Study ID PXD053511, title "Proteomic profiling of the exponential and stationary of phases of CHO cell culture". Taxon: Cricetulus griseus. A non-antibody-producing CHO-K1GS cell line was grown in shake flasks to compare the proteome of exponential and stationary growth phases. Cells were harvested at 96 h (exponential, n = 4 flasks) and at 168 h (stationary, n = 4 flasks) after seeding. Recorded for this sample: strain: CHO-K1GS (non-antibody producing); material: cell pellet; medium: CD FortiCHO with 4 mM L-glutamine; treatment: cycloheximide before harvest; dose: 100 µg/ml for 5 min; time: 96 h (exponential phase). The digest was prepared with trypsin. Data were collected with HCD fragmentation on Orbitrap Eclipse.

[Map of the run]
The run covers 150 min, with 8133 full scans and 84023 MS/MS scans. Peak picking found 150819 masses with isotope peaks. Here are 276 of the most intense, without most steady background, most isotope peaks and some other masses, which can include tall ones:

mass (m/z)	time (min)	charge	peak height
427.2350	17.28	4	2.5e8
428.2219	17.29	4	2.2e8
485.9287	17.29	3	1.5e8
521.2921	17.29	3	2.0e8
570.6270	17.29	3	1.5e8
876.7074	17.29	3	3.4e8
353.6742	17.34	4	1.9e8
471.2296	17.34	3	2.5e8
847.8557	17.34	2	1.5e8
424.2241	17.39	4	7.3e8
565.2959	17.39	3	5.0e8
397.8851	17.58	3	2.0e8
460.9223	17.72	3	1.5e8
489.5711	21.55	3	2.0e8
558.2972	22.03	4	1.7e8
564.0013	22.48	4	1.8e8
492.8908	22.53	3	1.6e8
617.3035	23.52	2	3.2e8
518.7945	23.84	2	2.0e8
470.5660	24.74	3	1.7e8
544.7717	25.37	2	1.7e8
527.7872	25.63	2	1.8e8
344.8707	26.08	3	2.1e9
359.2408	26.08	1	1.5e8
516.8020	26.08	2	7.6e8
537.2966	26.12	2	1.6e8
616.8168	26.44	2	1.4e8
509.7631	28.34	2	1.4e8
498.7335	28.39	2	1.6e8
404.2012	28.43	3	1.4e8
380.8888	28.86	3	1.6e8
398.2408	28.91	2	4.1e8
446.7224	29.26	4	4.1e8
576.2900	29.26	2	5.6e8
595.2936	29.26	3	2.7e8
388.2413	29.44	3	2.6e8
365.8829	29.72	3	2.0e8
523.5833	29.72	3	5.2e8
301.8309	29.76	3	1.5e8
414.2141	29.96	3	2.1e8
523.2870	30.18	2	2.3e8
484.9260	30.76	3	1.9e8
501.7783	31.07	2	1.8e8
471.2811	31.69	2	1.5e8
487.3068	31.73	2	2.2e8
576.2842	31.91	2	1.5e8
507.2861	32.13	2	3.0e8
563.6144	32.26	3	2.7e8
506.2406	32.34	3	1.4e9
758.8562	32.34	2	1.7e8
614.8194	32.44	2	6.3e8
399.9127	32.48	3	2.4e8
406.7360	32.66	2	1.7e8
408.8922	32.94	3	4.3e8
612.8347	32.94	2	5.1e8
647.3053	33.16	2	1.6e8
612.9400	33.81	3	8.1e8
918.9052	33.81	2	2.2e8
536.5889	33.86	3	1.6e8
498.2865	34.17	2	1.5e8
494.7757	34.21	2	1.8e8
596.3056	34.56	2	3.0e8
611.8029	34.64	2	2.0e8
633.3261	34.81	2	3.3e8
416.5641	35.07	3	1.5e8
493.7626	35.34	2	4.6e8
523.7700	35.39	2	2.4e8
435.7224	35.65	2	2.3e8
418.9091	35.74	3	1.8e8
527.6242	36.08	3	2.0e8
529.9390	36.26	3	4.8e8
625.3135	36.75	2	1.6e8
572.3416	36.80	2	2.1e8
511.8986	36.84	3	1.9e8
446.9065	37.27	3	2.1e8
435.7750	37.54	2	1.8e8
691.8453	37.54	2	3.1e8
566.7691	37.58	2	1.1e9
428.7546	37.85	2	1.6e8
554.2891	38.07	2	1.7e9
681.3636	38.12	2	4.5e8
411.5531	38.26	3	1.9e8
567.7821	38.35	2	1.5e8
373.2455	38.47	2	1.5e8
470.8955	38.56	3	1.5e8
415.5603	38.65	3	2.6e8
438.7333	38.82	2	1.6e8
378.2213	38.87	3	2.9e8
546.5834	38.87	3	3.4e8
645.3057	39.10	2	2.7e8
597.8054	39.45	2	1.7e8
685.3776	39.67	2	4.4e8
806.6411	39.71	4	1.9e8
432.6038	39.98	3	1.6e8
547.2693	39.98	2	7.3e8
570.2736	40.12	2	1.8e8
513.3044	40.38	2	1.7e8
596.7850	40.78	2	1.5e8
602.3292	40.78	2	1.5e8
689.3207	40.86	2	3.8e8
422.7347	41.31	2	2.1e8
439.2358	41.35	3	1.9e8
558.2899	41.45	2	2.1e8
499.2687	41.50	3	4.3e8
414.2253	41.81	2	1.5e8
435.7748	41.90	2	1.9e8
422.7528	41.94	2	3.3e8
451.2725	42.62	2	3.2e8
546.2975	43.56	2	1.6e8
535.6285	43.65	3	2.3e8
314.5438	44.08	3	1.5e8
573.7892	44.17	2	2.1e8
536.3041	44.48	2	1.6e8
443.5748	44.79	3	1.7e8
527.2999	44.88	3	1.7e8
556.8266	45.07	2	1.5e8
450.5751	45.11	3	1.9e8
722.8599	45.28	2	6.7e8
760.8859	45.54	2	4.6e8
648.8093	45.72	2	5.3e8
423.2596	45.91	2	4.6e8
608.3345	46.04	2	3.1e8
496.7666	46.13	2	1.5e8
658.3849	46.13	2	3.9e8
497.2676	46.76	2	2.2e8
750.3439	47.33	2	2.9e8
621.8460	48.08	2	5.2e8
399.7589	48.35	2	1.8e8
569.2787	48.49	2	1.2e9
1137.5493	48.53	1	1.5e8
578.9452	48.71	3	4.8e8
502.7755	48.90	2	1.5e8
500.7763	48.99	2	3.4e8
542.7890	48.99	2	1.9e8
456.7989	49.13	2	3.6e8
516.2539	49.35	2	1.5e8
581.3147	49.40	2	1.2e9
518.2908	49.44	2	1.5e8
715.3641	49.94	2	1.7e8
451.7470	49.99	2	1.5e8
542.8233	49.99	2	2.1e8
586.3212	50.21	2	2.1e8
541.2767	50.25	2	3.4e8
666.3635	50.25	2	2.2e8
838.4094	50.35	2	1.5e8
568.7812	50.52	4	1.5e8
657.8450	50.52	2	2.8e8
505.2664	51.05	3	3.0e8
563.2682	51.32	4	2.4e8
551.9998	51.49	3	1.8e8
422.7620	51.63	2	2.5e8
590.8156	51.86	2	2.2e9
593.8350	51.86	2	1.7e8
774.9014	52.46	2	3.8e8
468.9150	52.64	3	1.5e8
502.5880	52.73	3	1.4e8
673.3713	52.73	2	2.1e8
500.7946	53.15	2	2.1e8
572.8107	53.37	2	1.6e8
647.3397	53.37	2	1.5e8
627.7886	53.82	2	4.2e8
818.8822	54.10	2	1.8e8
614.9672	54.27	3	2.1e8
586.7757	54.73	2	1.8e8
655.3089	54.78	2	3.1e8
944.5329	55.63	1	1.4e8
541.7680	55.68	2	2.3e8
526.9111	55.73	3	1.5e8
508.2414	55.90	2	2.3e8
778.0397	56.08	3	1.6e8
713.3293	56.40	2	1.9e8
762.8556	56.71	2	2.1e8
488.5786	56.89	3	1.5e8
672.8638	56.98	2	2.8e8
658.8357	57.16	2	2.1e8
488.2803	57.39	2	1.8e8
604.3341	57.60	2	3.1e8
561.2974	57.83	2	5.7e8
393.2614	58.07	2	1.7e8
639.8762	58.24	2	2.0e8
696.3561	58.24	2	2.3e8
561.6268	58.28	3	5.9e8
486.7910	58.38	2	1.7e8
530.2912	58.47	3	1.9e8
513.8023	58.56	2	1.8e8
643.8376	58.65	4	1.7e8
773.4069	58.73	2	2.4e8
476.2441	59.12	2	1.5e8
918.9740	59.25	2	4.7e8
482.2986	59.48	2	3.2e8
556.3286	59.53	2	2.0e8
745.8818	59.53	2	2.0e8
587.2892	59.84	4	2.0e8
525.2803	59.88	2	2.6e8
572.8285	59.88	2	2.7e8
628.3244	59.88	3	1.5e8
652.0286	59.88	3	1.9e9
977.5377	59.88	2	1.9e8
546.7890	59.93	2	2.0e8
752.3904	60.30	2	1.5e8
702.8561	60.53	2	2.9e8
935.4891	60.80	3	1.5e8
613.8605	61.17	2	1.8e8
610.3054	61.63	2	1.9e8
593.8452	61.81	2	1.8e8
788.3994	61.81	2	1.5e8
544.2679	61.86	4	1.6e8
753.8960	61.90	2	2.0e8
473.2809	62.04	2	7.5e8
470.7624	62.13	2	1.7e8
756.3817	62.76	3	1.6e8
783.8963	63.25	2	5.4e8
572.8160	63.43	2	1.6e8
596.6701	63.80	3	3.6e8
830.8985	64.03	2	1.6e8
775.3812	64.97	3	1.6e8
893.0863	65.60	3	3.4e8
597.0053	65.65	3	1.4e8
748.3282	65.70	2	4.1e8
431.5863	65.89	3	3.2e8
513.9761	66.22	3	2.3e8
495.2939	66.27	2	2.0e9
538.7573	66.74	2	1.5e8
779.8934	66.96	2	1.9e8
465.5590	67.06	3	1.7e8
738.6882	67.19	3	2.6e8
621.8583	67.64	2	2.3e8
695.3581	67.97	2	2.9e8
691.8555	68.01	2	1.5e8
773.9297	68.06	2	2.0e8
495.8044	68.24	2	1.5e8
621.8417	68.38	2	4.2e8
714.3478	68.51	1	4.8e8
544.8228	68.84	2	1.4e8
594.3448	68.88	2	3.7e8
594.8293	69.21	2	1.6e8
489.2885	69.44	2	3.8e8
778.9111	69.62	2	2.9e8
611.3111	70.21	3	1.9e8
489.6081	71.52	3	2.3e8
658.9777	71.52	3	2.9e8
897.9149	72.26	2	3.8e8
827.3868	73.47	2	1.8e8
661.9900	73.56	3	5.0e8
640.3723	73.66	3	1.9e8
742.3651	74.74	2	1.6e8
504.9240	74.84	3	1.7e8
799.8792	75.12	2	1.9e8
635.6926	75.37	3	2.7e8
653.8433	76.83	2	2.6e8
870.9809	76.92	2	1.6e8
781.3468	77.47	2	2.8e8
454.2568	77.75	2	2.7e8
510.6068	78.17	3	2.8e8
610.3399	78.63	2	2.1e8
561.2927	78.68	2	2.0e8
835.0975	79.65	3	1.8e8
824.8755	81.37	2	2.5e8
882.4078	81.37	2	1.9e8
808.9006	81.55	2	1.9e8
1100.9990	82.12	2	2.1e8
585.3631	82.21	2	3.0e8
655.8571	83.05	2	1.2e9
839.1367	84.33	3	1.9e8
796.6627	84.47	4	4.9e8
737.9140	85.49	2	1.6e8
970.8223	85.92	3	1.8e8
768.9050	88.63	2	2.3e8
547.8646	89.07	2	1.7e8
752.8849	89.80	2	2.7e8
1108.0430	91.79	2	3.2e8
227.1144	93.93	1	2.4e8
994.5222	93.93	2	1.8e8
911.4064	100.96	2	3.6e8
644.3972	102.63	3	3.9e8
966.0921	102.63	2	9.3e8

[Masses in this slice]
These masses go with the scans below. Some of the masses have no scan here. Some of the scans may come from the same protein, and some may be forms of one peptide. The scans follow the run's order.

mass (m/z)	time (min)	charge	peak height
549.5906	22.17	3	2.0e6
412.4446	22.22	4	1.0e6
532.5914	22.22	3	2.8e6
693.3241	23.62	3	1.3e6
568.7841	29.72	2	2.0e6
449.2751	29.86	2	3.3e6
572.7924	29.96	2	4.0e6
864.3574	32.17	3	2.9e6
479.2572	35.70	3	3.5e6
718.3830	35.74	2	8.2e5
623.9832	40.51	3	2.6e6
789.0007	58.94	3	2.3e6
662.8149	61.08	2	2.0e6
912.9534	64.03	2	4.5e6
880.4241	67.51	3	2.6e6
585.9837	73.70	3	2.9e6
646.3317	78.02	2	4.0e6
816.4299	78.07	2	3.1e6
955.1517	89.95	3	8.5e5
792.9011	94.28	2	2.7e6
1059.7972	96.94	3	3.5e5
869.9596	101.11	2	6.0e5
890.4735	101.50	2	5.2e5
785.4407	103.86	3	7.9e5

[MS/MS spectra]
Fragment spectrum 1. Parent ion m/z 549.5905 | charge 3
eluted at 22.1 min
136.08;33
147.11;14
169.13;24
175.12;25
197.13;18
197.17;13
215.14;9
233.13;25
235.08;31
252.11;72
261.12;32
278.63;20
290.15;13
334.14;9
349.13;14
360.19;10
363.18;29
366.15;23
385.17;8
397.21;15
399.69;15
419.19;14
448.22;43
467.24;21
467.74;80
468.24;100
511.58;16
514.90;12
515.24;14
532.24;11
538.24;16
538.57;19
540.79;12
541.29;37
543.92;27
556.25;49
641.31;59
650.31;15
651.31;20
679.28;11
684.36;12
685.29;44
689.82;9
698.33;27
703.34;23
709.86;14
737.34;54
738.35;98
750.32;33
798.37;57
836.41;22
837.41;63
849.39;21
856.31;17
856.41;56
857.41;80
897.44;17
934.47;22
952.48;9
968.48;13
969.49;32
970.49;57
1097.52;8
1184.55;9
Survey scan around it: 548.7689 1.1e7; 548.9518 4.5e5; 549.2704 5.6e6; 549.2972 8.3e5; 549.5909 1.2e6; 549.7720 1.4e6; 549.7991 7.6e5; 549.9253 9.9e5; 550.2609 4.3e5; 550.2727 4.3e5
Assignment: NHNPSEAVLEHEDR
Confidence in the match: near certain
Could also be: none in contention
Source protein: Telomere-associated protein RIF1 (Rif1, A0A9J7G6T6)
Marked peaks: 175.12: y1, 235.08: b2-NH3, 252.11: b2, 278.63: y4^2, 290.15: y2, 334.14: y5-H2O^2, 349.13: b3-NH3, 366.15: b3, 385.17: PSEA internal, 399.69: y6^2, 419.19: y3, 511.58: y13^3, 538.24: y4-H2O, 543.92: precursor-NH3^3, 556.25: y4, 641.31: y11^2, 679.28: b6, 685.29: y5, 689.82: y12-NH3^2, 698.33: y12^2, 750.32: b7, 798.37: y6, 849.39: b8, 897.44: y7, 968.48: y8, 1097.52: y9, 1184.55: y10
Probable co-eluting peptide: YPVSSSEATR/2 at m/z 548.77, with 261.12: b2, 360.19: b3, 650.31: y6, 737.34: y7, 836.41: y8

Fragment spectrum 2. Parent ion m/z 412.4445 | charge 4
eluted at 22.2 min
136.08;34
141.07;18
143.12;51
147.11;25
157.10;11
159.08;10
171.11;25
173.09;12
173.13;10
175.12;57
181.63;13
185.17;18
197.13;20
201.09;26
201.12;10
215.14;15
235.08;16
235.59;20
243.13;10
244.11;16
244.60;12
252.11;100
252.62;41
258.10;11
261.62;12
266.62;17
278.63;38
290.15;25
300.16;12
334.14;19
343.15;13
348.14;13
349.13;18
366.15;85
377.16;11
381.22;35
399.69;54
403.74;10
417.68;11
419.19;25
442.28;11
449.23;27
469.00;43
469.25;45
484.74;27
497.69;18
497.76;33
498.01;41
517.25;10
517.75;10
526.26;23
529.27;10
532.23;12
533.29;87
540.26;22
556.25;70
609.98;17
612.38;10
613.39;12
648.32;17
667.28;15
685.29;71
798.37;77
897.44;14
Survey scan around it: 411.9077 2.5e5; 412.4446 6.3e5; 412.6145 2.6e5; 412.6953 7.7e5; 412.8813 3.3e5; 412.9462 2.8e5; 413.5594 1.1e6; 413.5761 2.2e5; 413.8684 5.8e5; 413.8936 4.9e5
Same neutral mass as scan 1, at another charge and at about the same time. The peaks in common include that scan's y2, y3, y4, y4^2, y5, y6, y6^2 and y7.
Assignment: NHNPSEAVLEHEDR
Confidence in the match: near certain
Could also be: none in contention
Source protein: Telomere-associated protein RIF1 (Rif1, A0A9J7G6T6)
Marked peaks: 143.12: AV-CO internal, 171.11: AV internal, 173.09: EA-CO internal, 175.12: y1, 201.09: EA internal, 215.14: LE-CO internal, 235.08: b2-NH3, 243.13: LE internal, 252.11: b2, 266.62: b5-H2O^2, 278.63: y4^2, 290.15: y2, 300.16: EAV internal, 334.14: y5-H2O^2, 343.15: y5^2, 348.14: b3-H2O, 349.13: b3-NH3, 366.15: b3, 399.69: y6^2, 419.19: y3, 449.23: y7^2, 484.74: y8^2, 532.23: b5-H2O, 540.26: y9-H2O^2, 556.25: y4, 667.28: y5-H2O, 685.29: y5, 798.37: y6, 897.44: y7

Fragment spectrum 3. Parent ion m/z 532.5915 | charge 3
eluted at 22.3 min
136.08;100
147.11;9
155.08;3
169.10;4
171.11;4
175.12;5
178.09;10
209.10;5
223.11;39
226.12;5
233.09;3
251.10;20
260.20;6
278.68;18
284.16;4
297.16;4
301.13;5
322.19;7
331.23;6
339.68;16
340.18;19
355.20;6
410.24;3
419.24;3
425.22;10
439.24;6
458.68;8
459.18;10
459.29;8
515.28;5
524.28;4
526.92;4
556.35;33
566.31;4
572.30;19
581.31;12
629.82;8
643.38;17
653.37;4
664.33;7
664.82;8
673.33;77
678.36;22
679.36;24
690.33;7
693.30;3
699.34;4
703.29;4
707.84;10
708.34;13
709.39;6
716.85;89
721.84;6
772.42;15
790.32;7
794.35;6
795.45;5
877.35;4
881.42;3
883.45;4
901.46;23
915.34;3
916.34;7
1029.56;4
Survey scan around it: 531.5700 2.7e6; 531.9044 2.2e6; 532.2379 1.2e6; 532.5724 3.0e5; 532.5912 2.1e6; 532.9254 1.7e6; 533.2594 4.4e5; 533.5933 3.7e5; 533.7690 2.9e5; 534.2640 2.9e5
Assignment: YSSDNKEESPGAALK
Confidence in the match: near certain
Could also be: none in contention
Source protein: Telomere-associated protein RIF1 (Rif1, A0A9J7G6T6)
Marked peaks: 136.08: immonium Y, 147.11: y1, 155.08: PG internal, 223.11: a2, 226.12: PGA internal, 233.09: b2-H2O, 251.10: b2, 260.20: y2, 278.68: y6^2, 297.16: PGAA internal, 322.19: y7^2, 331.23: y3, 410.24: PGAAL internal, 459.29: y5, 515.28: y10^2, 556.35: y6, 572.30: y11^2, 629.82: y12^2, 643.38: y7, 664.33: y13-H2O^2, 664.82: y13-NH3^2, 673.33: y13^2, 707.84: y14-H2O^2, 708.34: y14-NH3^2, 716.85: y14^2, 772.42: y8, 883.45: y9-H2O, 901.46: y9, 1029.56: y10
Probable co-eluting peptide: YHGHSMSDPGVSYR/3 at m/z 531.57, with 175.12: y1, 301.13: b2, 425.22: y3, 524.28: y4, 581.31: y5, 678.36: y6, 915.34: b8

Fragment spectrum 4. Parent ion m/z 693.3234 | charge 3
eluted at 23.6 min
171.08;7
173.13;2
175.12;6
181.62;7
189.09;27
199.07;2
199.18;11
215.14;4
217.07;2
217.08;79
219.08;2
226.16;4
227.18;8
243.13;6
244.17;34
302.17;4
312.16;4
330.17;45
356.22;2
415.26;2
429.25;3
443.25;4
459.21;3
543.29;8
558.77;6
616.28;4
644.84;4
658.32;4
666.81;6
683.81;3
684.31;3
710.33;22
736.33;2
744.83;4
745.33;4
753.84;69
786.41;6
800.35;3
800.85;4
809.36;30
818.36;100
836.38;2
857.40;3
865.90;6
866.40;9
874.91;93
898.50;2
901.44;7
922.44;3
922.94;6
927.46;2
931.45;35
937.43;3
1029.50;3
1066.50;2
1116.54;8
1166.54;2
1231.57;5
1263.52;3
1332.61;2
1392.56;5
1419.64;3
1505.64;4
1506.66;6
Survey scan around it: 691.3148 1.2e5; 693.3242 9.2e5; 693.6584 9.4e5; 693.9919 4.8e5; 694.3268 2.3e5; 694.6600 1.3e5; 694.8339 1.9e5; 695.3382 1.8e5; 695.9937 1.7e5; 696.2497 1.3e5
Assignment: SEIIESSTDSQDKDNGQPK
Confidence in the match: near certain
Could also be: none in contention
Source protein: Telomere-associated protein RIF1 (Rif1, A0A9J7G6T6)
Marked peaks: 189.09: a2, 199.07: b2-H2O, 199.18: II-CO internal, 215.14: EI-CO internal, 217.08: b2, 226.16: y2-H2O, 227.18: II internal, 243.13: EI internal, 244.17: y2, 302.17: a3, 312.16: b3-H2O, 330.17: b3, 356.22: EII internal, 415.26: a4, 429.25: y4, 443.25: b4, 543.29: y5, 558.77: y10^2, 616.28: y11^2, 658.32: y6, 666.81: y12^2, 710.33: y13^2, 744.83: y14-H2O^2, 745.33: y14-NH3^2, 753.84: y14^2, 786.41: y7, 809.36: y15-H2O^2, 818.36: y15^2, 865.90: y16-H2O^2, 866.40: y16-NH3^2, 874.91: y16^2, 901.44: y8, 922.44: y17-H2O^2, 922.94: y17-NH3^2, 931.45: y17^2, 1029.50: y9, 1116.54: y10, 1231.57: y11, 1332.61: y12, 1419.64: y13, 1506.66: y14

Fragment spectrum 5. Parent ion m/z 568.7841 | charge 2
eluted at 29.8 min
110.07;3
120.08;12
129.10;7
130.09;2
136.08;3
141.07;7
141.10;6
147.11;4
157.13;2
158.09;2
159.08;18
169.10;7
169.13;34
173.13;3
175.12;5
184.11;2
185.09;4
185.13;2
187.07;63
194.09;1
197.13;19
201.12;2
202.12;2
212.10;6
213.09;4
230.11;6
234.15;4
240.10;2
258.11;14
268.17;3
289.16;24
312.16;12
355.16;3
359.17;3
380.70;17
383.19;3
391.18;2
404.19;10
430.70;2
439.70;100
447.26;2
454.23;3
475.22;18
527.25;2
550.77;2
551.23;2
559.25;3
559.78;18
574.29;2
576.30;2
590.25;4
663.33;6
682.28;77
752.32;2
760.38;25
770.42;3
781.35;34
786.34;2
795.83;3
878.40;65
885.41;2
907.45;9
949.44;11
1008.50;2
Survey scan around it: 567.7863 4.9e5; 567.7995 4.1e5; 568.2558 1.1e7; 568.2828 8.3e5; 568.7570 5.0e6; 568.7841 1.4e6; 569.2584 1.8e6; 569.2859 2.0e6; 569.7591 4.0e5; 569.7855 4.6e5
Assignment: QTFPSENVSK
Confidence in the match: near certain
Could also be: none in contention
Source protein: Telomere-associated protein RIF1 (Rif1, A0A9J7G6T6)
Marked peaks: 120.08: immonium F, 129.10: y1-H2O, 130.09: y1-NH3, 147.11: y1, 202.12: a2, 212.10: b2-H2O, 213.09: b2-NH3, 230.11: b2, 234.15: y2, 359.17: b3-H2O, 380.70: y7^2, 447.26: y4, 454.23: y8^2, 559.78: precursor-H2O^2, 576.30: y5, 663.33: y6, 760.38: y7, 786.34: b7-H2O, 885.41: b8-H2O, 907.45: y8, 1008.50: y9
Probable co-eluting peptide: GEAPVDYDGGR/2 at m/z 568.26, with 175.12: y1, 187.07: b2, 258.11: b3, 289.16: y3, 355.16: b4, 404.19: y4, 682.28: y6, 781.35: y7, 878.40: y8, 949.44: y9

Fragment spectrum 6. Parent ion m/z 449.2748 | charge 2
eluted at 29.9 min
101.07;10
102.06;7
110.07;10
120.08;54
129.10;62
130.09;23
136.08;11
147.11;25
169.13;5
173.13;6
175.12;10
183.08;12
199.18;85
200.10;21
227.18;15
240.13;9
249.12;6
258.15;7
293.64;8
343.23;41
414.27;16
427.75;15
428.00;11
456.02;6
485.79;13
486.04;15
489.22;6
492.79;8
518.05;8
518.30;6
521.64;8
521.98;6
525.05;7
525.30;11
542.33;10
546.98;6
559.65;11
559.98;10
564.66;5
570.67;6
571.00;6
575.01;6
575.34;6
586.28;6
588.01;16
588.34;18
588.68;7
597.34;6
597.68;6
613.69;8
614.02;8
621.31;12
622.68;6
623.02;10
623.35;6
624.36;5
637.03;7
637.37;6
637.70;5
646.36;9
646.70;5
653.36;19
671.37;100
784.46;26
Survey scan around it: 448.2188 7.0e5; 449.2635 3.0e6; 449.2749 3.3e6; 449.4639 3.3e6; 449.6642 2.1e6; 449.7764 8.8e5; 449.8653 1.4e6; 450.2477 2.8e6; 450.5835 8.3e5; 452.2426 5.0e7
Assignment: LIEQAPVK
Confidence in the match: near certain
Could also be: none in contention
Source protein: Telomere-associated protein RIF1 (Rif1, A0A9J7G6T6)
Marked peaks: 101.07: immonium Q, 102.06: immonium E, 129.10: y1-H2O, 130.09: y1-NH3, 147.11: y1, 199.18: a2, 200.10: QA internal, 227.18: b2, 343.23: y3, 414.27: y4, 525.30: y5-NH3, 542.33: y5, 653.36: y6-H2O, 671.37: y6, 784.46: y7

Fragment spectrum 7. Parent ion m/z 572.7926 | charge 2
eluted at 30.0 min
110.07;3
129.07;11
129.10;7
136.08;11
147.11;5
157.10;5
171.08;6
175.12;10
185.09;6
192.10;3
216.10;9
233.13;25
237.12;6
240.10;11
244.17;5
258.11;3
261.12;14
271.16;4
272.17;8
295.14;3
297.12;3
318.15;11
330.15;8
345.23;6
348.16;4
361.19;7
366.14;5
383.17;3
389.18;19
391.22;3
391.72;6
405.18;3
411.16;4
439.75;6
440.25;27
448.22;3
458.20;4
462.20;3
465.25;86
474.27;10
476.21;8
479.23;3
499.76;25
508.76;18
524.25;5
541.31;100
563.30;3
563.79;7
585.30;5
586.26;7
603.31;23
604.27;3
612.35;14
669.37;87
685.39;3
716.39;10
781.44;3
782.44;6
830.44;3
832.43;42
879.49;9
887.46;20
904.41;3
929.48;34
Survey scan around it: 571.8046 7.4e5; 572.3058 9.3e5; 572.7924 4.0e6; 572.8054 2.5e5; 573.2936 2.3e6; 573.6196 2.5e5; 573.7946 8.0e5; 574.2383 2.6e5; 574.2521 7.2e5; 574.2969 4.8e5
Assignment: GASPYGAPATPR
Confidence in the match: near certain
Could also be: none in contention
Source protein: Telomere-associated protein RIF1 (Rif1, A0A9J7G6T6)
Marked peaks: 129.07: b2, 136.08: immonium Y, 157.10: SP-CO internal, 175.12: y1, 185.09: SP internal, 216.10: b3, 233.13: PY-CO internal, 261.12: PY internal, 272.17: y2, 295.14: b4-H2O, 318.15: PYG internal, 330.15: SPY-H2O internal, 348.16: SPY internal, 389.18: PYGA internal, 405.18: SPYG internal, 448.22: a5, 458.20: b5-H2O, 465.25: y9^2, 476.21: b5, 499.76: y10-H2O^2, 508.76: y10^2, 541.31: y5, 563.79: precursor-H2O^2, 586.26: b7-H2O, 604.27: b7, 612.35: y6, 669.37: y7, 832.43: y8, 929.48: y9

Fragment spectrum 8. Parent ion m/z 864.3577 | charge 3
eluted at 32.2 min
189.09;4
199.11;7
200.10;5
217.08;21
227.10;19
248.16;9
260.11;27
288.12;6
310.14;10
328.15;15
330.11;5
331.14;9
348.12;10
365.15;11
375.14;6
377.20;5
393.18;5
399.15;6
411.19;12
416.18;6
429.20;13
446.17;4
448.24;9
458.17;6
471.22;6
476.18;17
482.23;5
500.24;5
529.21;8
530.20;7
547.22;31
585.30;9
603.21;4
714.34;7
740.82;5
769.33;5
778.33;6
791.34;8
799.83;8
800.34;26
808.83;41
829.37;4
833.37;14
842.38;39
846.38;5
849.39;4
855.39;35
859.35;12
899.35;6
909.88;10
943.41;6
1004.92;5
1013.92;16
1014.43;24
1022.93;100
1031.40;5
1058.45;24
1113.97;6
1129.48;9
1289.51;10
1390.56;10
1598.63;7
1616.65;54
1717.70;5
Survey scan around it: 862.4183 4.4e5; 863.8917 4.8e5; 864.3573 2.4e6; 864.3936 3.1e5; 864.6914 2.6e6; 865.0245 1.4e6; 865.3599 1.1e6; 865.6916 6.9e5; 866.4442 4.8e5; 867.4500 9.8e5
Assignment: TDMQAPETTPETC(cam)DANDEHAETK
Confidence in the match: near certain
Could also be: none in contention
Source protein: Telomere-associated protein RIF1 (Rif1, A0A9J7G6T6)
Marked peaks: 189.09: a2, 199.11: TP internal, 200.10: QA internal, 217.08: b2, 227.10: PE internal, 248.16: y2, 260.11: MQ internal, 310.14: PET-H2O internal, 328.15: PET internal, 330.11: b3-H2O, 331.14: MQA internal, 348.12: b3, 375.14: DMQ internal, 377.20: y3, 429.20: PETT internal, 446.17: DMQA internal, 448.24: y4, 458.17: b4-H2O, 476.18: b4, 529.21: b5-H2O, 530.20: b5-NH3, 547.22: b5, 585.30: y5, 603.21: PETC(cam)D internal, 714.34: y6, 799.83: y14-H2O^2, 808.83: y14^2, 829.37: y7, 859.35: y15^2, 909.88: y16^2, 943.41: y8, 1013.92: y18-H2O^2, 1022.93: y18^2, 1058.45: y19^2, 1113.97: y20-NH3^2, 1129.48: y10, 1289.51: y11, 1390.56: y12, 1598.63: y14-H2O, 1616.65: y14, 1717.70: y15

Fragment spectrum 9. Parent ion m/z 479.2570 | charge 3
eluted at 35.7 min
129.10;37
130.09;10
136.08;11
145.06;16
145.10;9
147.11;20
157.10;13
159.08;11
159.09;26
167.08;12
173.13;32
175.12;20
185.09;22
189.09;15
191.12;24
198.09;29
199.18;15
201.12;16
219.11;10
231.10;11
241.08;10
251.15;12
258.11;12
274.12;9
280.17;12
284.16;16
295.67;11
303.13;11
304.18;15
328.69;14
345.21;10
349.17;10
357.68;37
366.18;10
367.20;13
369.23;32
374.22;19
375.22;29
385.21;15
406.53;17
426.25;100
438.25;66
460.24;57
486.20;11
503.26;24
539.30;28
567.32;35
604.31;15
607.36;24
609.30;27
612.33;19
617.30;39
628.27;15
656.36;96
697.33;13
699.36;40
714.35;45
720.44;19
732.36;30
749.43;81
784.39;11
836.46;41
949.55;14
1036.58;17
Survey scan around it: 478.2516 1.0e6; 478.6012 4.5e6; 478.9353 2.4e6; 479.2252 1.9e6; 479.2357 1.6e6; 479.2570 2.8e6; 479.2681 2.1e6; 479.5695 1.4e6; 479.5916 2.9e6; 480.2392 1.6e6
Assignment: GSASPSLSPLTPGHK
Confidence in the match: near certain
Could also be: none in contention
Source protein: Telomere-associated protein RIF1 (Rif1, A0A9J7G6T6)
Marked peaks: 129.10: y1-H2O, 130.09: y1-NH3, 145.06: b2, 147.11: y1, 198.09: b3-H2O, 303.13: b4, 375.22: y7^2, 385.21: SPSL internal, 438.25: y4, 539.30: y5, 567.32: y11^2, 749.43: y7, 784.39: b9, 836.46: y8, 949.55: y9, 1036.58: y10
Probable co-eluting peptide: KIHIDLPNEQAR/3 at m/z 478.60, with 175.12: y1, 374.22: y3, 503.26: y4, 607.36: b5, 617.30: y5, 714.35: y6, 720.44: b6

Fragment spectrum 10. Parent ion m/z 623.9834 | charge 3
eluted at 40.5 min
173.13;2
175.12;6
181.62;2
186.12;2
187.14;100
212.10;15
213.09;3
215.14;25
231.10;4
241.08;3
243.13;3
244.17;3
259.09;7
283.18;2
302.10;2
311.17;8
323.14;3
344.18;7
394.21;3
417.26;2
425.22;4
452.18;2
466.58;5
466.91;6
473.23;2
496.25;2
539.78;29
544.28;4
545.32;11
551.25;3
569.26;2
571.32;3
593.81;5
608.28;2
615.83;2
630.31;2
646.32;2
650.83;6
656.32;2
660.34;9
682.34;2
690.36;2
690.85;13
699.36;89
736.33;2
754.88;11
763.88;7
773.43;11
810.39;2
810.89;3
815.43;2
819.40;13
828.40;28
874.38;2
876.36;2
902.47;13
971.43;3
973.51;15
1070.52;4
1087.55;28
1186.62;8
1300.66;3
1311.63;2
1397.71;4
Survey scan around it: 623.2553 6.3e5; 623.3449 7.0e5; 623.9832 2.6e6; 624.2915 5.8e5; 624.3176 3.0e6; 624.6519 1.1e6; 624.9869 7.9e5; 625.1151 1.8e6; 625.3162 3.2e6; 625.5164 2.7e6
Assignment: TIEEPNVNAEIDQNKR
Confidence in the match: near certain
Could also be: none in contention
Source protein: Telomere-associated protein RIF1 (Rif1, A0A9J7G6T6)
Marked peaks: 175.12: y1, 187.14: a2, 212.10: PN internal, 215.14: b2, 231.10: EE-CO internal, 241.08: EE-H2O internal, 243.13: IE internal, 259.09: EE internal, 311.17: PNV internal, 344.18: b3, 417.26: y3, 425.22: PNVN internal, 473.23: b4, 496.25: PNVNA internal, 544.28: y9^2, 545.32: y4, 593.81: y10^2, 650.83: y11^2, 660.34: y5, 690.36: y12-H2O^2, 690.85: y12-NH3^2, 699.36: y12^2, 754.88: y13-H2O^2, 763.88: y13^2, 773.43: y6, 819.40: y14-H2O^2, 828.40: y14^2, 902.47: y7, 973.51: y8, 1070.52: y9-NH3, 1087.55: y9, 1186.62: y10, 1300.66: y11, 1397.71: y12

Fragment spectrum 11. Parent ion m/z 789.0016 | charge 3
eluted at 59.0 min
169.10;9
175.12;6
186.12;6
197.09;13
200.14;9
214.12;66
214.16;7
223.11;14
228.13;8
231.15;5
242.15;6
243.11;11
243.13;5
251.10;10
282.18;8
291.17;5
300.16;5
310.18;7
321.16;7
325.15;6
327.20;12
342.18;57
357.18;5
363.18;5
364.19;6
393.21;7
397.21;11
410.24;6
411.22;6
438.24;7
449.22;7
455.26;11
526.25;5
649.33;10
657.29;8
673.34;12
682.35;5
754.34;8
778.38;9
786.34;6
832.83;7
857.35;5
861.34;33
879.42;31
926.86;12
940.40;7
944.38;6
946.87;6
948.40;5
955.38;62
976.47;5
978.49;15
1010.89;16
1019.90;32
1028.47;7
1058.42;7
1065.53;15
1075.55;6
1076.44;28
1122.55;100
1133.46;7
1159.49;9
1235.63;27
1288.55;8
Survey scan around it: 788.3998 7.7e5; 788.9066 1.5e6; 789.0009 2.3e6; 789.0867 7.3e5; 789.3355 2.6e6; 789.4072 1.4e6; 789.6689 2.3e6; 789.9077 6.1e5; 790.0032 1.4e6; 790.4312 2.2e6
Assignment: VNLEGMGSC(cam)EEMNKEMESYK
Confidence in the match: near certain
Could also be: none in contention
Source protein: Telomere-associated protein RIF1 (Rif1, A0A9J7G6T6)
Marked peaks: 186.12: a2, 197.09: b2-NH3, 200.14: NL-CO internal, 214.12: b2, 223.11: SY-CO internal, 228.13: NL internal, 243.13: LE internal, 251.10: SY internal, 300.16: LEG internal, 310.18: y2, 327.20: b3, 357.18: NLE internal, 397.21: y3, 438.24: b4-H2O, 526.25: y4, 657.29: y5, 786.34: y6, 832.83: y13^2, 861.34: y14^2, 926.86: y15^2, 946.87: y16-NH3^2, 955.38: y16^2, 1010.89: y17-H2O^2, 1019.90: y17^2, 1028.47: y8, 1076.44: y18^2, 1133.46: y19^2, 1288.55: y10

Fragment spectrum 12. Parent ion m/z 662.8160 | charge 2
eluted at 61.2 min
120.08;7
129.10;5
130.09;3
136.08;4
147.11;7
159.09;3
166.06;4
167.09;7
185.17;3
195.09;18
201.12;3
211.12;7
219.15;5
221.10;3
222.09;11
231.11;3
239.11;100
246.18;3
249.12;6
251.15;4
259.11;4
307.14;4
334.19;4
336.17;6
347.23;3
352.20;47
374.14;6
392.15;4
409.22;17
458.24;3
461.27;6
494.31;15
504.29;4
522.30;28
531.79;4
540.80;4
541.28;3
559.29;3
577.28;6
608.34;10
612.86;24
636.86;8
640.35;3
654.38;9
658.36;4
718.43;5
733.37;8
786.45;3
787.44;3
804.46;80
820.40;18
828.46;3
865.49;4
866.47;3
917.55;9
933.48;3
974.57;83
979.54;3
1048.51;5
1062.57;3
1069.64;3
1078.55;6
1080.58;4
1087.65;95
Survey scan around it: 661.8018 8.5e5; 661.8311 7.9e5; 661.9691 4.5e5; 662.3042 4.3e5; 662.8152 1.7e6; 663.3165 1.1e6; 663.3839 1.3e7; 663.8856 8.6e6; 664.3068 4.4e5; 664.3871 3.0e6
Assignment: EFDISGVGNVC(cam)K
Confidence in the match: very likely
Could also be: none in contention
Source protein: Telomere-associated protein RIF1 (Rif1, A0A9J7G6T6)
Marked peaks: 120.08: immonium F, 129.10: y1-H2O, 130.09: y1-NH3, 147.11: y1, 249.12: a2, 259.11: b2-H2O, 307.14: y2, 374.14: b3-H2O, 392.15: b3, 458.24: y9-H2O^2, 577.28: y5, 733.37: y7, 820.40: y8, 933.48: y9, 1048.51: y10
Probable co-eluting peptide: THLGLPVFNTVK/2 at m/z 663.38, with 239.11: b2, 246.18: y2, 347.23: y3, 352.20: b3, 409.22: b4, 461.27: y4, 522.30: b5, 608.34: y5, 718.43: b7, 804.46: y7, 865.49: b8, 917.55: y8, 974.57: y9, 979.54: b9, 1080.58: b10, 1087.65: y10

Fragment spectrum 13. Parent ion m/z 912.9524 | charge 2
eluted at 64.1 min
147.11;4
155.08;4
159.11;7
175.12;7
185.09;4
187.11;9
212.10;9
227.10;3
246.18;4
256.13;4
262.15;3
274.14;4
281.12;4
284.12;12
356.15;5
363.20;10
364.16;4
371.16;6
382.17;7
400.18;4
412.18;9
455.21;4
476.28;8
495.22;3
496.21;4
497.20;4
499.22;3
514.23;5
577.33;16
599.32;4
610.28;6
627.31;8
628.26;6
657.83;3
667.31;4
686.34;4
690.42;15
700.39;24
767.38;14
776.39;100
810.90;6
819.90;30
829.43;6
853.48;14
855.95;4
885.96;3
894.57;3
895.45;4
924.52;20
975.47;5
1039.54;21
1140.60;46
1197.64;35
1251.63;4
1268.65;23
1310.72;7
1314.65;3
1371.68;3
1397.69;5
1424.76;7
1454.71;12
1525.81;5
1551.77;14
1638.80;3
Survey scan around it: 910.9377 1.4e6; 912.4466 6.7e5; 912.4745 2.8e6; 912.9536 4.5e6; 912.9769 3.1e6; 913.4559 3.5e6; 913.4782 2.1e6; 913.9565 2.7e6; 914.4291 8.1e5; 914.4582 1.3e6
Assignment: SVSPGEQTDAYLTLTSR
Confidence in the match: near certain
Could also be: none in contention
Source protein: Telomere-associated protein RIF1 (Rif1, A0A9J7G6T6)
Marked peaks: 155.08: PG internal, 159.11: a2, 175.12: y1, 185.09: SP internal, 187.11: b2, 256.13: b3-H2O, 262.15: y2, 274.14: b3, 284.12: PGE internal, 363.20: y3, 371.16: SPGE internal, 412.18: PGEQ internal, 476.28: y4, 577.33: y5, 628.26: PGEQTD internal, 667.31: b7-H2O, 690.42: y6, 767.38: y14-H2O^2, 776.39: y14^2, 810.90: y15-H2O^2, 819.90: y15^2, 853.48: y7, 924.52: y8, 1039.54: y9, 1140.60: y10, 1251.63: y11-NH3, 1268.65: y11, 1397.69: y12, 1454.71: y13, 1551.77: y14, 1638.80: y15
Probable co-eluting peptide: NPSTNLGPTLEPEEVVK/2 at m/z 912.47, with 147.11: y1, 212.10: b2, 246.18: y2, 400.18: b4, 514.23: b5, 627.31: b6, 700.39: y6, 829.43: y7, 1197.64: y11, 1310.72: y12, 1424.76: y13, 1525.81: y14

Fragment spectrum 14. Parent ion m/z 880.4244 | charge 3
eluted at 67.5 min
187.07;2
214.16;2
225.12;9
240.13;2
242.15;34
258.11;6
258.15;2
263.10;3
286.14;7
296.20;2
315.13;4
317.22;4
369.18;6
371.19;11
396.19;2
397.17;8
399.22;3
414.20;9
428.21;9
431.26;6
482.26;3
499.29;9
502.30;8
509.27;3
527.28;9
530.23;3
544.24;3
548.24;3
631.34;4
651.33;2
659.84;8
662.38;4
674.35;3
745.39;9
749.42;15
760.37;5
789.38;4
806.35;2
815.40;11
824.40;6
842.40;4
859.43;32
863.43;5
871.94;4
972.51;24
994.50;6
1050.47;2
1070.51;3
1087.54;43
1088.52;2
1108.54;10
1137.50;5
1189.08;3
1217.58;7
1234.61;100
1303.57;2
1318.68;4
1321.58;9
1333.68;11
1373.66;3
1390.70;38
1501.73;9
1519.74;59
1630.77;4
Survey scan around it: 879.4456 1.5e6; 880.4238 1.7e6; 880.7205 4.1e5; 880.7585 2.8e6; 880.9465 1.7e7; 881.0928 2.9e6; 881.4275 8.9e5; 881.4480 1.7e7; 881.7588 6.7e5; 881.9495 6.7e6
Assignment: FDGSENRPFSPSPLNNMSSTVTVR
Confidence in the match: very likely
Could also be: none in contention
Source protein: Telomere-associated protein RIF1 (Rif1, A0A9J7G6T6)
Marked peaks: 263.10: b2, 651.33: y12-NH3^2, 659.84: y12^2, 662.38: y6, 749.42: y7, 806.35: b7, 863.43: y8-NH3, 994.50: y9, 1050.47: b9, 1108.54: y10, 1137.50: b10, 1189.08: y22^2, 1303.57: b12-H2O, 1318.68: y12, 1321.58: b12
Probable co-eluting peptide: IQEGVFDINNEANGIK/2 at m/z 880.95, with 242.15: b2, 317.22: y3, 371.19: b3, 428.21: b4, 431.26: y4, 502.30: y5, 527.28: b5, 631.34: y6, 674.35: b6, 745.39: y7, 789.38: b7, 859.43: y8, 972.51: y9, 1087.54: y10, 1234.61: y11, 1333.68: y12, 1390.70: y13, 1519.74: y14

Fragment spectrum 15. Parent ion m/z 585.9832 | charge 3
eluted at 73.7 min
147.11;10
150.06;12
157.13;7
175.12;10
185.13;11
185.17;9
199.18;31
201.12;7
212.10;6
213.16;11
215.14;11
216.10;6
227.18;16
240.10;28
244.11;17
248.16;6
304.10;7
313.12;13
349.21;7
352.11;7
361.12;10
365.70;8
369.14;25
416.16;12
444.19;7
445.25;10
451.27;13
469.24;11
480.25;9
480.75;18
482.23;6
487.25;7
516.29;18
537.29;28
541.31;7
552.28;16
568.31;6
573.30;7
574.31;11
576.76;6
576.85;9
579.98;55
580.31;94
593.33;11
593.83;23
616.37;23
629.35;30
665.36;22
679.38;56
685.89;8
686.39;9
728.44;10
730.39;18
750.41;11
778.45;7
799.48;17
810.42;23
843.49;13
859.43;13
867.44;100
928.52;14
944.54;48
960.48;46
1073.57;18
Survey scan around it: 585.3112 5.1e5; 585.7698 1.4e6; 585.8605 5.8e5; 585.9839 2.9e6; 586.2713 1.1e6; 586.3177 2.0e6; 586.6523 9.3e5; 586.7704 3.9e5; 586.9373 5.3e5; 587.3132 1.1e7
Assignment: QQEIALITEHLMTTK
Confidence in the match: near certain
Could also be: none in contention
Source protein: Telomere-associated protein RIF1 (Rif1, A0A9J7G6T6)
Marked peaks: 147.11: y1, 157.13: IA-CO internal, 185.13: IA internal, 199.18: LI-CO internal, 215.14: IT internal, 227.18: LI internal, 240.10: b2-NH3, 248.16: y2, 349.21: y3, 365.70: y6^2, 369.14: b3-NH3, 480.25: y4, 480.75: y8^2, 482.23: b4-NH3, 537.29: y9^2, 552.28: b5-H2O, 573.30: b10-H2O^2, 579.98: precursor-H2O^3, 580.31: precursor-NH3^3, 593.33: y5, 593.83: y10^2, 629.35: y11^2, 665.36: b6-H2O, 685.89: y12^2, 686.39: y12^2 isotope, 730.39: y6, 750.41: y13^2, 778.45: b7-H2O, 859.43: y7, 960.48: y8, 1073.57: y9
Probable co-eluting peptide: DGMGMVEYLR/2 at m/z 585.77, with 175.12: y1, 304.10: b3, 361.12: b4, 451.27: y3, 679.38: y5, 810.42: y6, 867.44: y7

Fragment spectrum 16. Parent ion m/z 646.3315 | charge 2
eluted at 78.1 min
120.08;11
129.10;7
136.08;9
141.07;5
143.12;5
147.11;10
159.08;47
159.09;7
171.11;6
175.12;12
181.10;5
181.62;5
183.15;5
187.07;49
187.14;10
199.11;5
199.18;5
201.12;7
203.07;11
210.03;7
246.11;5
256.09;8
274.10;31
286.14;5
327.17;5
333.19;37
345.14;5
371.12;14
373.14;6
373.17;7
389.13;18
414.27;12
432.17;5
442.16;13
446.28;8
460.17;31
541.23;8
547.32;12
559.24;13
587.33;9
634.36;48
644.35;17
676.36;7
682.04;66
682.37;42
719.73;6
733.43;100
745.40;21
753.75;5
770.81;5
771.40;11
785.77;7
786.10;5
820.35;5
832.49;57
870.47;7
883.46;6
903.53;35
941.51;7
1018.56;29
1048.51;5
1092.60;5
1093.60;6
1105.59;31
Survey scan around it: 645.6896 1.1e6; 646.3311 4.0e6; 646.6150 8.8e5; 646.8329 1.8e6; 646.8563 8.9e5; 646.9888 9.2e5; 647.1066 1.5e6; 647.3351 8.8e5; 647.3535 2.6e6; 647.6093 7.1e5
Assignment: DASDAVVSTIWK
Confidence in the match: near certain
Could also be: none in contention
Source protein: Telomere-associated protein RIF1 (Rif1, A0A9J7G6T6)
Marked peaks: 129.10: y1-H2O, 143.12: AV-CO internal, 147.11: y1, 159.08: a2, 159.09: immonium W, 171.11: AV internal, 187.07: b2, 203.07: SD internal, 246.11: a3, 256.09: b3-H2O, 274.10: b3, 286.14: DAV internal, 333.19: y2, 345.14: ASDA internal, 371.12: b4-H2O, 373.17: SDAV internal, 389.13: b4, 432.17: a5, 442.16: b5-H2O, 446.28: y3, 460.17: b5, 541.23: b6-H2O, 547.32: y4, 559.24: b6, 634.36: y5, 733.43: y6, 832.49: y7, 903.53: y8, 1018.56: y9, 1105.59: y10

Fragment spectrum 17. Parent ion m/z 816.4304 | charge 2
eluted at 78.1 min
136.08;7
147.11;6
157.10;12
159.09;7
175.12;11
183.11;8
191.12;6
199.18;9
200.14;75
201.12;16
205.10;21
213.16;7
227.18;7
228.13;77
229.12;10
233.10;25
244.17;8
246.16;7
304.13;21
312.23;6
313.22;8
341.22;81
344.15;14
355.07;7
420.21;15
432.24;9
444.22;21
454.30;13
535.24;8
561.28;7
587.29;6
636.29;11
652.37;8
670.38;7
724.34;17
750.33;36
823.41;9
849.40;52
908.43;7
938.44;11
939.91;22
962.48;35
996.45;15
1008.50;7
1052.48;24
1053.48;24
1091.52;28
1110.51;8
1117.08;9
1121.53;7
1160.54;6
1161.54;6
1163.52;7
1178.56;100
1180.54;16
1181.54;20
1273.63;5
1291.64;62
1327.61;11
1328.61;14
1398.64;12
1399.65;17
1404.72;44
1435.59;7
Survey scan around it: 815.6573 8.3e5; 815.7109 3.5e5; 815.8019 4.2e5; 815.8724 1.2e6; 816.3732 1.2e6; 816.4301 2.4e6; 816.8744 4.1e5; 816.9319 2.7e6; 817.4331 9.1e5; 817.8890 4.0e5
Assignment: NILLSEIVNTDSGEK
Confidence in the match: near certain
Could also be: none in contention
Source protein: Telomere-associated protein RIF1 (Rif1, A0A9J7G6T6)
Marked peaks: 147.11: y1, 183.11: LS-H2O internal, 199.18: IL-CO internal, 200.14: a2, 201.12: LS internal, 213.16: IV internal, 227.18: IL internal, 228.13: b2, 313.22: a3, 341.22: b3, 420.21: y4, 454.30: b4, 535.24: y5, 636.29: y6, 652.37: b6-H2O, 670.38: b6, 750.33: y7, 849.40: y8, 962.48: y9, 1091.52: y10, 1160.54: y11-H2O, 1161.54: y11-H2O isotope, 1178.56: y11, 1273.63: y12-H2O, 1291.64: y12, 1404.72: y13

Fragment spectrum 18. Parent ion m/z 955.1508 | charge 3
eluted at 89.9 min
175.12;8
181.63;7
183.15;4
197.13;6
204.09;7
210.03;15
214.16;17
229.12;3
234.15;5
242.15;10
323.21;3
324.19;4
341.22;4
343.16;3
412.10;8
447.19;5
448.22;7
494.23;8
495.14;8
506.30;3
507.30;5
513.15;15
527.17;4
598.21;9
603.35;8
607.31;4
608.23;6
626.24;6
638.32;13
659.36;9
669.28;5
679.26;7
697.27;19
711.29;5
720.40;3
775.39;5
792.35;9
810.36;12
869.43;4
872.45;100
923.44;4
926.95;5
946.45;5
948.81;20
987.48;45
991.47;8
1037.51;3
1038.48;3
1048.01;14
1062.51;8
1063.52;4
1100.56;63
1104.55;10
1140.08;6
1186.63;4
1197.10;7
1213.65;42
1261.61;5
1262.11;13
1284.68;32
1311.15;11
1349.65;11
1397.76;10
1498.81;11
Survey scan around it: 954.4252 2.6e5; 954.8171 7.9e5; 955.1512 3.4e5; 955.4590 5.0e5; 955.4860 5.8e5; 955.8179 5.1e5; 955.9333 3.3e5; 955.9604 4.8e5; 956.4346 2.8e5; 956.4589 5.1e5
Assignment: QIVENALLEDSTTEEKNIDIIMESK via the M+1 peak
Confidence in the match: near certain
Could also be: none in contention
Source protein: Telomere-associated protein RIF1 (Rif1, A0A9J7G6T6)
Marked peaks: 214.16: a2, 234.15: y2, 242.15: b2, 323.21: b3-H2O, 324.19: b3-NH3, 341.22: b3, 343.16: VEN internal, 494.23: y4, 607.31: y5, 638.32: b6-NH3, 720.40: y6, 775.39: y13^2, 869.43: y15^2, 926.95: y16^2, 948.81: precursor-H2O^3, 991.47: y17^2, 1048.01: y18^2, 1104.55: y19^2, 1140.08: y20^2, 1197.10: y21^2, 1261.61: y22^2, 1262.11: y22^2 isotope, 1311.15: y23^2

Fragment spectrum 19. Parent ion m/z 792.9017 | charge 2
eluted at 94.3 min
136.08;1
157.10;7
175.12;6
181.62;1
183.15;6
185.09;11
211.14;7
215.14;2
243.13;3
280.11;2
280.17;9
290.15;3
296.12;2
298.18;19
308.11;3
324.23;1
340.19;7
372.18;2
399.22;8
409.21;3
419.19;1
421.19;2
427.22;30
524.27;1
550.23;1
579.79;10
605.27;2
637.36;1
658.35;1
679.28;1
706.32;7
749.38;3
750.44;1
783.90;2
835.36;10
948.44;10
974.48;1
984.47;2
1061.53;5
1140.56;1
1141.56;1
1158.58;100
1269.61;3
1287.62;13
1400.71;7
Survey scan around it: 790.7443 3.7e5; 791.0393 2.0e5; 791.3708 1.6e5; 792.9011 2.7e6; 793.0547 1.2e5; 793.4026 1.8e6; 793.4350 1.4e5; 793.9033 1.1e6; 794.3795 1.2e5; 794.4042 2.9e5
Assignment: SPLEPLLETWEDR
Confidence in the match: near certain
Could also be: none in contention
Source protein: Telomere-associated protein RIF1 (Rif1, A0A9J7G6T6)
Marked peaks: 157.10: a2, 175.12: y1, 183.15: PL-CO internal, 185.09: b2, 211.14: PL internal, 215.14: LE-CO internal, 243.13: LE internal, 280.17: b3-H2O, 290.15: y2, 298.18: b3, 324.23: PLL internal, 340.19: PLE internal, 399.22: a4, 409.21: b4-H2O, 419.19: y3, 427.22: b4, 524.27: b5, 579.79: y9^2, 605.27: y4, 637.36: b6, 706.32: y5, 749.38: y12^2, 750.44: b7, 783.90: precursor-H2O^2, 835.36: y6, 948.44: y7, 1061.53: y8, 1140.56: y9-H2O, 1141.56: y9-NH3, 1158.58: y9, 1269.61: y10-H2O, 1287.62: y10, 1400.71: y11

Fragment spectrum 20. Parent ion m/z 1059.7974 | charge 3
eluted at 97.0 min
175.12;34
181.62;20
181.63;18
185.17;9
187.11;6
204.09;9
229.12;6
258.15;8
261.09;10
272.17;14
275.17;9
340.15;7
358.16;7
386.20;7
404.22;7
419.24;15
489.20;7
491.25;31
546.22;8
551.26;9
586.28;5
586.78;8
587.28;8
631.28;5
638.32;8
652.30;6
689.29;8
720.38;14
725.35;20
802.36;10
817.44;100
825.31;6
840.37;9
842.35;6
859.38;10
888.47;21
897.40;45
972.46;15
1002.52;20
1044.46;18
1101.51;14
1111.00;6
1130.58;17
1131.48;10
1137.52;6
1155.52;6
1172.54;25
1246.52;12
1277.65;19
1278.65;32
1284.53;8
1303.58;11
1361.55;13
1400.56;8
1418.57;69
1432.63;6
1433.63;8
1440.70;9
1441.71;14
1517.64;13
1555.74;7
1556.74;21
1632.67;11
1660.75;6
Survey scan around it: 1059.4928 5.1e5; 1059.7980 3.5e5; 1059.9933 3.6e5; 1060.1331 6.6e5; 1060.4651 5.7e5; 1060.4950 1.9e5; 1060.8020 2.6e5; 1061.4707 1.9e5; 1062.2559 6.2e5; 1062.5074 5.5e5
Assignment: VIDGSNSEGIEAMELDVGDDSFGDSFSEQK
Confidence in the match: near certain
Could also be: none in contention
Source protein: Telomere-associated protein RIF1 (Rif1, A0A9J7G6T6)
Marked peaks: 185.17: a2, 229.12: ID internal, 258.15: y2-NH3, 261.09: ME internal, 275.17: y2, 340.15: ELD-H2O internal, 358.16: ELD internal, 386.20: y3-H2O, 404.22: y3, 489.20: MELD internal, 491.25: y4, 586.28: b6, 638.32: y5, 725.35: y6, 802.36: b8, 840.37: y7, 842.35: b9-NH3, 859.38: b9, 897.40: y8, 972.46: b10, 1044.46: y9, 1101.51: b11, 1155.52: b12-NH3, 1172.54: b12, 1246.52: y11, 1303.58: b13, 1361.55: y12, 1400.56: y13-H2O, 1418.57: y13, 1432.63: b14, 1433.63: b14 isotope, 1517.64: y14, 1632.67: y15

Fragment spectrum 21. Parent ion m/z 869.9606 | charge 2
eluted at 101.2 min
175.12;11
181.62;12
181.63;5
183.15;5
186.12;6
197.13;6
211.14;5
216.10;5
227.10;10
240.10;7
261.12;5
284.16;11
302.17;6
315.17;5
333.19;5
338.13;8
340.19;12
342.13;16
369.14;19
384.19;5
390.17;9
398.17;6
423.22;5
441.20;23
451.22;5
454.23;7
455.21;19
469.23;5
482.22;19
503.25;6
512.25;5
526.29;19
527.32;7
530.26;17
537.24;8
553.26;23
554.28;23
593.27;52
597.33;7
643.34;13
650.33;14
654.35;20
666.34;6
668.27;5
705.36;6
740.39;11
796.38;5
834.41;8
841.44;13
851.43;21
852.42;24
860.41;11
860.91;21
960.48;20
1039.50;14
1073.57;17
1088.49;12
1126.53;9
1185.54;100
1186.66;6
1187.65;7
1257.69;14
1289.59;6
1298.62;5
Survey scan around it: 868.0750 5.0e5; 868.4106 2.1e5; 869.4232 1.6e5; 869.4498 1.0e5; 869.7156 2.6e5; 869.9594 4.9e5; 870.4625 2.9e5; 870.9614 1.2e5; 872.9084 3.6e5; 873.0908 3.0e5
Assignment: (pyro)-QQEIALITEHLMTTK
Confidence in the match: very likely
Could also be: none in contention
Source protein: Telomere-associated protein RIF1 (Rif1, A0A9J7G6T6)
Marked peaks: 240.10: b2, 369.14: b3, 454.23: a4, 482.22: b4, 553.26: b5, 666.34: b6, 960.48: y8, 1073.57: y9, 1186.66: y10, 1257.69: y11
Probable co-eluting peptide: STLINSLFLTDLYSPEYPGPSHR/3 at m/z 869.78, with 175.12: y1, 302.17: b3, 1039.50: y9, 1126.53: y10, 1289.59: y11

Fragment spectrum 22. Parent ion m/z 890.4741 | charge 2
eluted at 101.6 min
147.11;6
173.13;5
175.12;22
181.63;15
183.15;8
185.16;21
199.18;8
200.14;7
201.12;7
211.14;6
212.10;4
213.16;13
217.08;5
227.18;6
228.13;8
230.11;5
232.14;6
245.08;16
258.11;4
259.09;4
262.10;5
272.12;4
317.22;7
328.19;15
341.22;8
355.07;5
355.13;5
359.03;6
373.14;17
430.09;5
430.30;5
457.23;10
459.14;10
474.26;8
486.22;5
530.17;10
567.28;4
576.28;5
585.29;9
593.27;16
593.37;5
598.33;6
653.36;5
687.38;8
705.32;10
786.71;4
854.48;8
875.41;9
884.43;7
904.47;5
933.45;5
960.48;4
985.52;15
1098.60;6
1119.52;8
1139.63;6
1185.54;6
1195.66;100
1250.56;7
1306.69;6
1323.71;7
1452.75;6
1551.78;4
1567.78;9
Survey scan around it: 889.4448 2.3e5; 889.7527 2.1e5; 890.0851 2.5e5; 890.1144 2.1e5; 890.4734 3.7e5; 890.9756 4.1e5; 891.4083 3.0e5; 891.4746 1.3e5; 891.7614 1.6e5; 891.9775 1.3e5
Assignment: LVDEQPIMNFYLGLK
Confidence in the match: near certain
Could also be: none in contention
Source protein: Telomere-associated protein RIF1 (Rif1, A0A9J7G6T6)
Marked peaks: 147.11: y1, 183.15: PI-CO internal, 185.16: a2, 211.14: PI internal, 213.16: b2, 217.08: DE-CO internal, 230.11: EQ-CO internal, 245.08: DE internal, 258.11: EQ internal, 317.22: y3, 328.19: b3, 355.13: DEQ-H2O internal, 373.14: DEQ internal, 430.30: y4, 457.23: b4, 567.28: b5-H2O, 585.29: b5, 593.37: y5, 598.33: y10^2, 854.48: y7, 985.52: y8, 1098.60: y9, 1195.66: y10, 1306.69: y11-NH3, 1323.71: y11, 1452.75: y12, 1567.78: y13

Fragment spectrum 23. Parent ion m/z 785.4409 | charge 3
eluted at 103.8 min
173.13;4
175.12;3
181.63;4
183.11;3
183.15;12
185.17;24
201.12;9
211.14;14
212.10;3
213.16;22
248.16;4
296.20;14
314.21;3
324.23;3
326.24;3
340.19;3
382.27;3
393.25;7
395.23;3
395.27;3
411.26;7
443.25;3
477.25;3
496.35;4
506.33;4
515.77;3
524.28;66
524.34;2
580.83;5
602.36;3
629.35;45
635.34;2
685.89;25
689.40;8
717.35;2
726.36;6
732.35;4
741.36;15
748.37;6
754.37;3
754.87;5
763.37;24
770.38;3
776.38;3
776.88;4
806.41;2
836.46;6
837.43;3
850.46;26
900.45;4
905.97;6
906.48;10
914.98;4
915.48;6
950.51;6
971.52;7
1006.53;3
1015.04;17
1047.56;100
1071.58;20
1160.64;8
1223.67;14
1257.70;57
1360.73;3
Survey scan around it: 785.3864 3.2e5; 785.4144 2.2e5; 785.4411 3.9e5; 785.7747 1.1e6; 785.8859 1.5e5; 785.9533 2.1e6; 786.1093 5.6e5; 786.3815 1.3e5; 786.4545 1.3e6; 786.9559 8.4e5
Assignment: LVLSLEPLEHPLISSPSFFTK
Confidence in the match: near certain
Could also be: none in contention
Source protein: Telomere-associated protein RIF1 (Rif1, A0A9J7G6T6)
Marked peaks: 185.17: a2, 213.16: b2, 248.16: y2, 324.23: PLI internal, 326.24: b3, 340.19: LEP internal, 395.23: y3, 395.27: b4-H2O, 443.25: LSLE internal, 477.25: PLEH internal, 524.28: y4-H2O, 850.46: y15^2, 900.45: y8, 905.97: y16-H2O^2, 906.48: y16-H2O^2 isotope, 914.98: y16^2, 915.48: y16^2 isotope, 971.52: y17^2, 1015.04: y18^2, 1071.58: y19^2, 1223.67: y11, 1360.73: y12
Probable co-eluting peptide: ISLPLPNFSSLNLR/2 at m/z 785.95, with 175.12: y1, 201.12: b2, 314.21: b3, 411.26: b4, 524.34: b5, 602.36: y5, 689.40: y6, 836.46: y7, 950.51: y8, 1047.56: y9, 1160.64: y10, 1257.70: y11

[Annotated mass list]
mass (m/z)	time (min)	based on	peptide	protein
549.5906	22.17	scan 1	NHNPSEAVLEHEDR	Rif1
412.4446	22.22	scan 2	NHNPSEAVLEHEDR	Rif1
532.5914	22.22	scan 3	YSSDNKEESPGAALK	Rif1
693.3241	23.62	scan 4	SEIIESSTDSQDKDNGQPK	Rif1
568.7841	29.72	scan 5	QTFPSENVSK	Rif1
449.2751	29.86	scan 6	LIEQAPVK	Rif1
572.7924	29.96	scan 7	GASPYGAPATPR	Rif1
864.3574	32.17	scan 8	TDMQAPETTPETC(cam)DANDEHAETK	Rif1
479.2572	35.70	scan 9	GSASPSLSPLTPGHK	Rif1
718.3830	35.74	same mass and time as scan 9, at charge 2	GSASPSLSPLTPGHK	Rif1
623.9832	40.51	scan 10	TIEEPNVNAEIDQNKR	Rif1
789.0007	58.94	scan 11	VNLEGMGSC(cam)EEMNKEMESYK	Rif1
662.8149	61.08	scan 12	EFDISGVGNVC(cam)K	Rif1
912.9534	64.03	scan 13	SVSPGEQTDAYLTLTSR	Rif1
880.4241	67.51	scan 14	FDGSENRPFSPSPLNNMSSTVTVR	Rif1
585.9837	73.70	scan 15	QQEIALITEHLMTTK	Rif1
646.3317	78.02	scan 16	DASDAVVSTIWK	Rif1
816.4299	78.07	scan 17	NILLSEIVNTDSGEK	Rif1
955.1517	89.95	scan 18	QIVENALLEDSTTEEKNIDIIMESK via the M+1 peak	Rif1
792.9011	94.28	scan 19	SPLEPLLETWEDR	Rif1
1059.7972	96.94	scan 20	VIDGSNSEGIEAMELDVGDDSFGDSFSEQK	Rif1
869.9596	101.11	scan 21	(pyro)-QQEIALITEHLMTTK	Rif1
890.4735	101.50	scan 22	LVDEQPIMNFYLGLK	Rif1
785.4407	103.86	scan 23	LVLSLEPLEHPLISSPSFFTK	Rif1

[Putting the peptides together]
- Scans 1, 2, 3, 4, 5, 6, 7, 8, 9, 10, 11, 12, 13, 14, 15, 16, 17, 18, 19, 20, 21, 22 and 23: 21 peptides of Telomere-associated protein RIF1 (Rif1, A0A9J7G6T6). These scans cover residues 7-36, 126-135, 169-176, 218-232, 384-410, 452-472, 491-502, 1225-1248, 1330-1343, 1347-1371, 1406-1424, 1473-1488, 1742-1779, 1801-1815, 1844-1900 and 1963-1982 of its 2429 residues.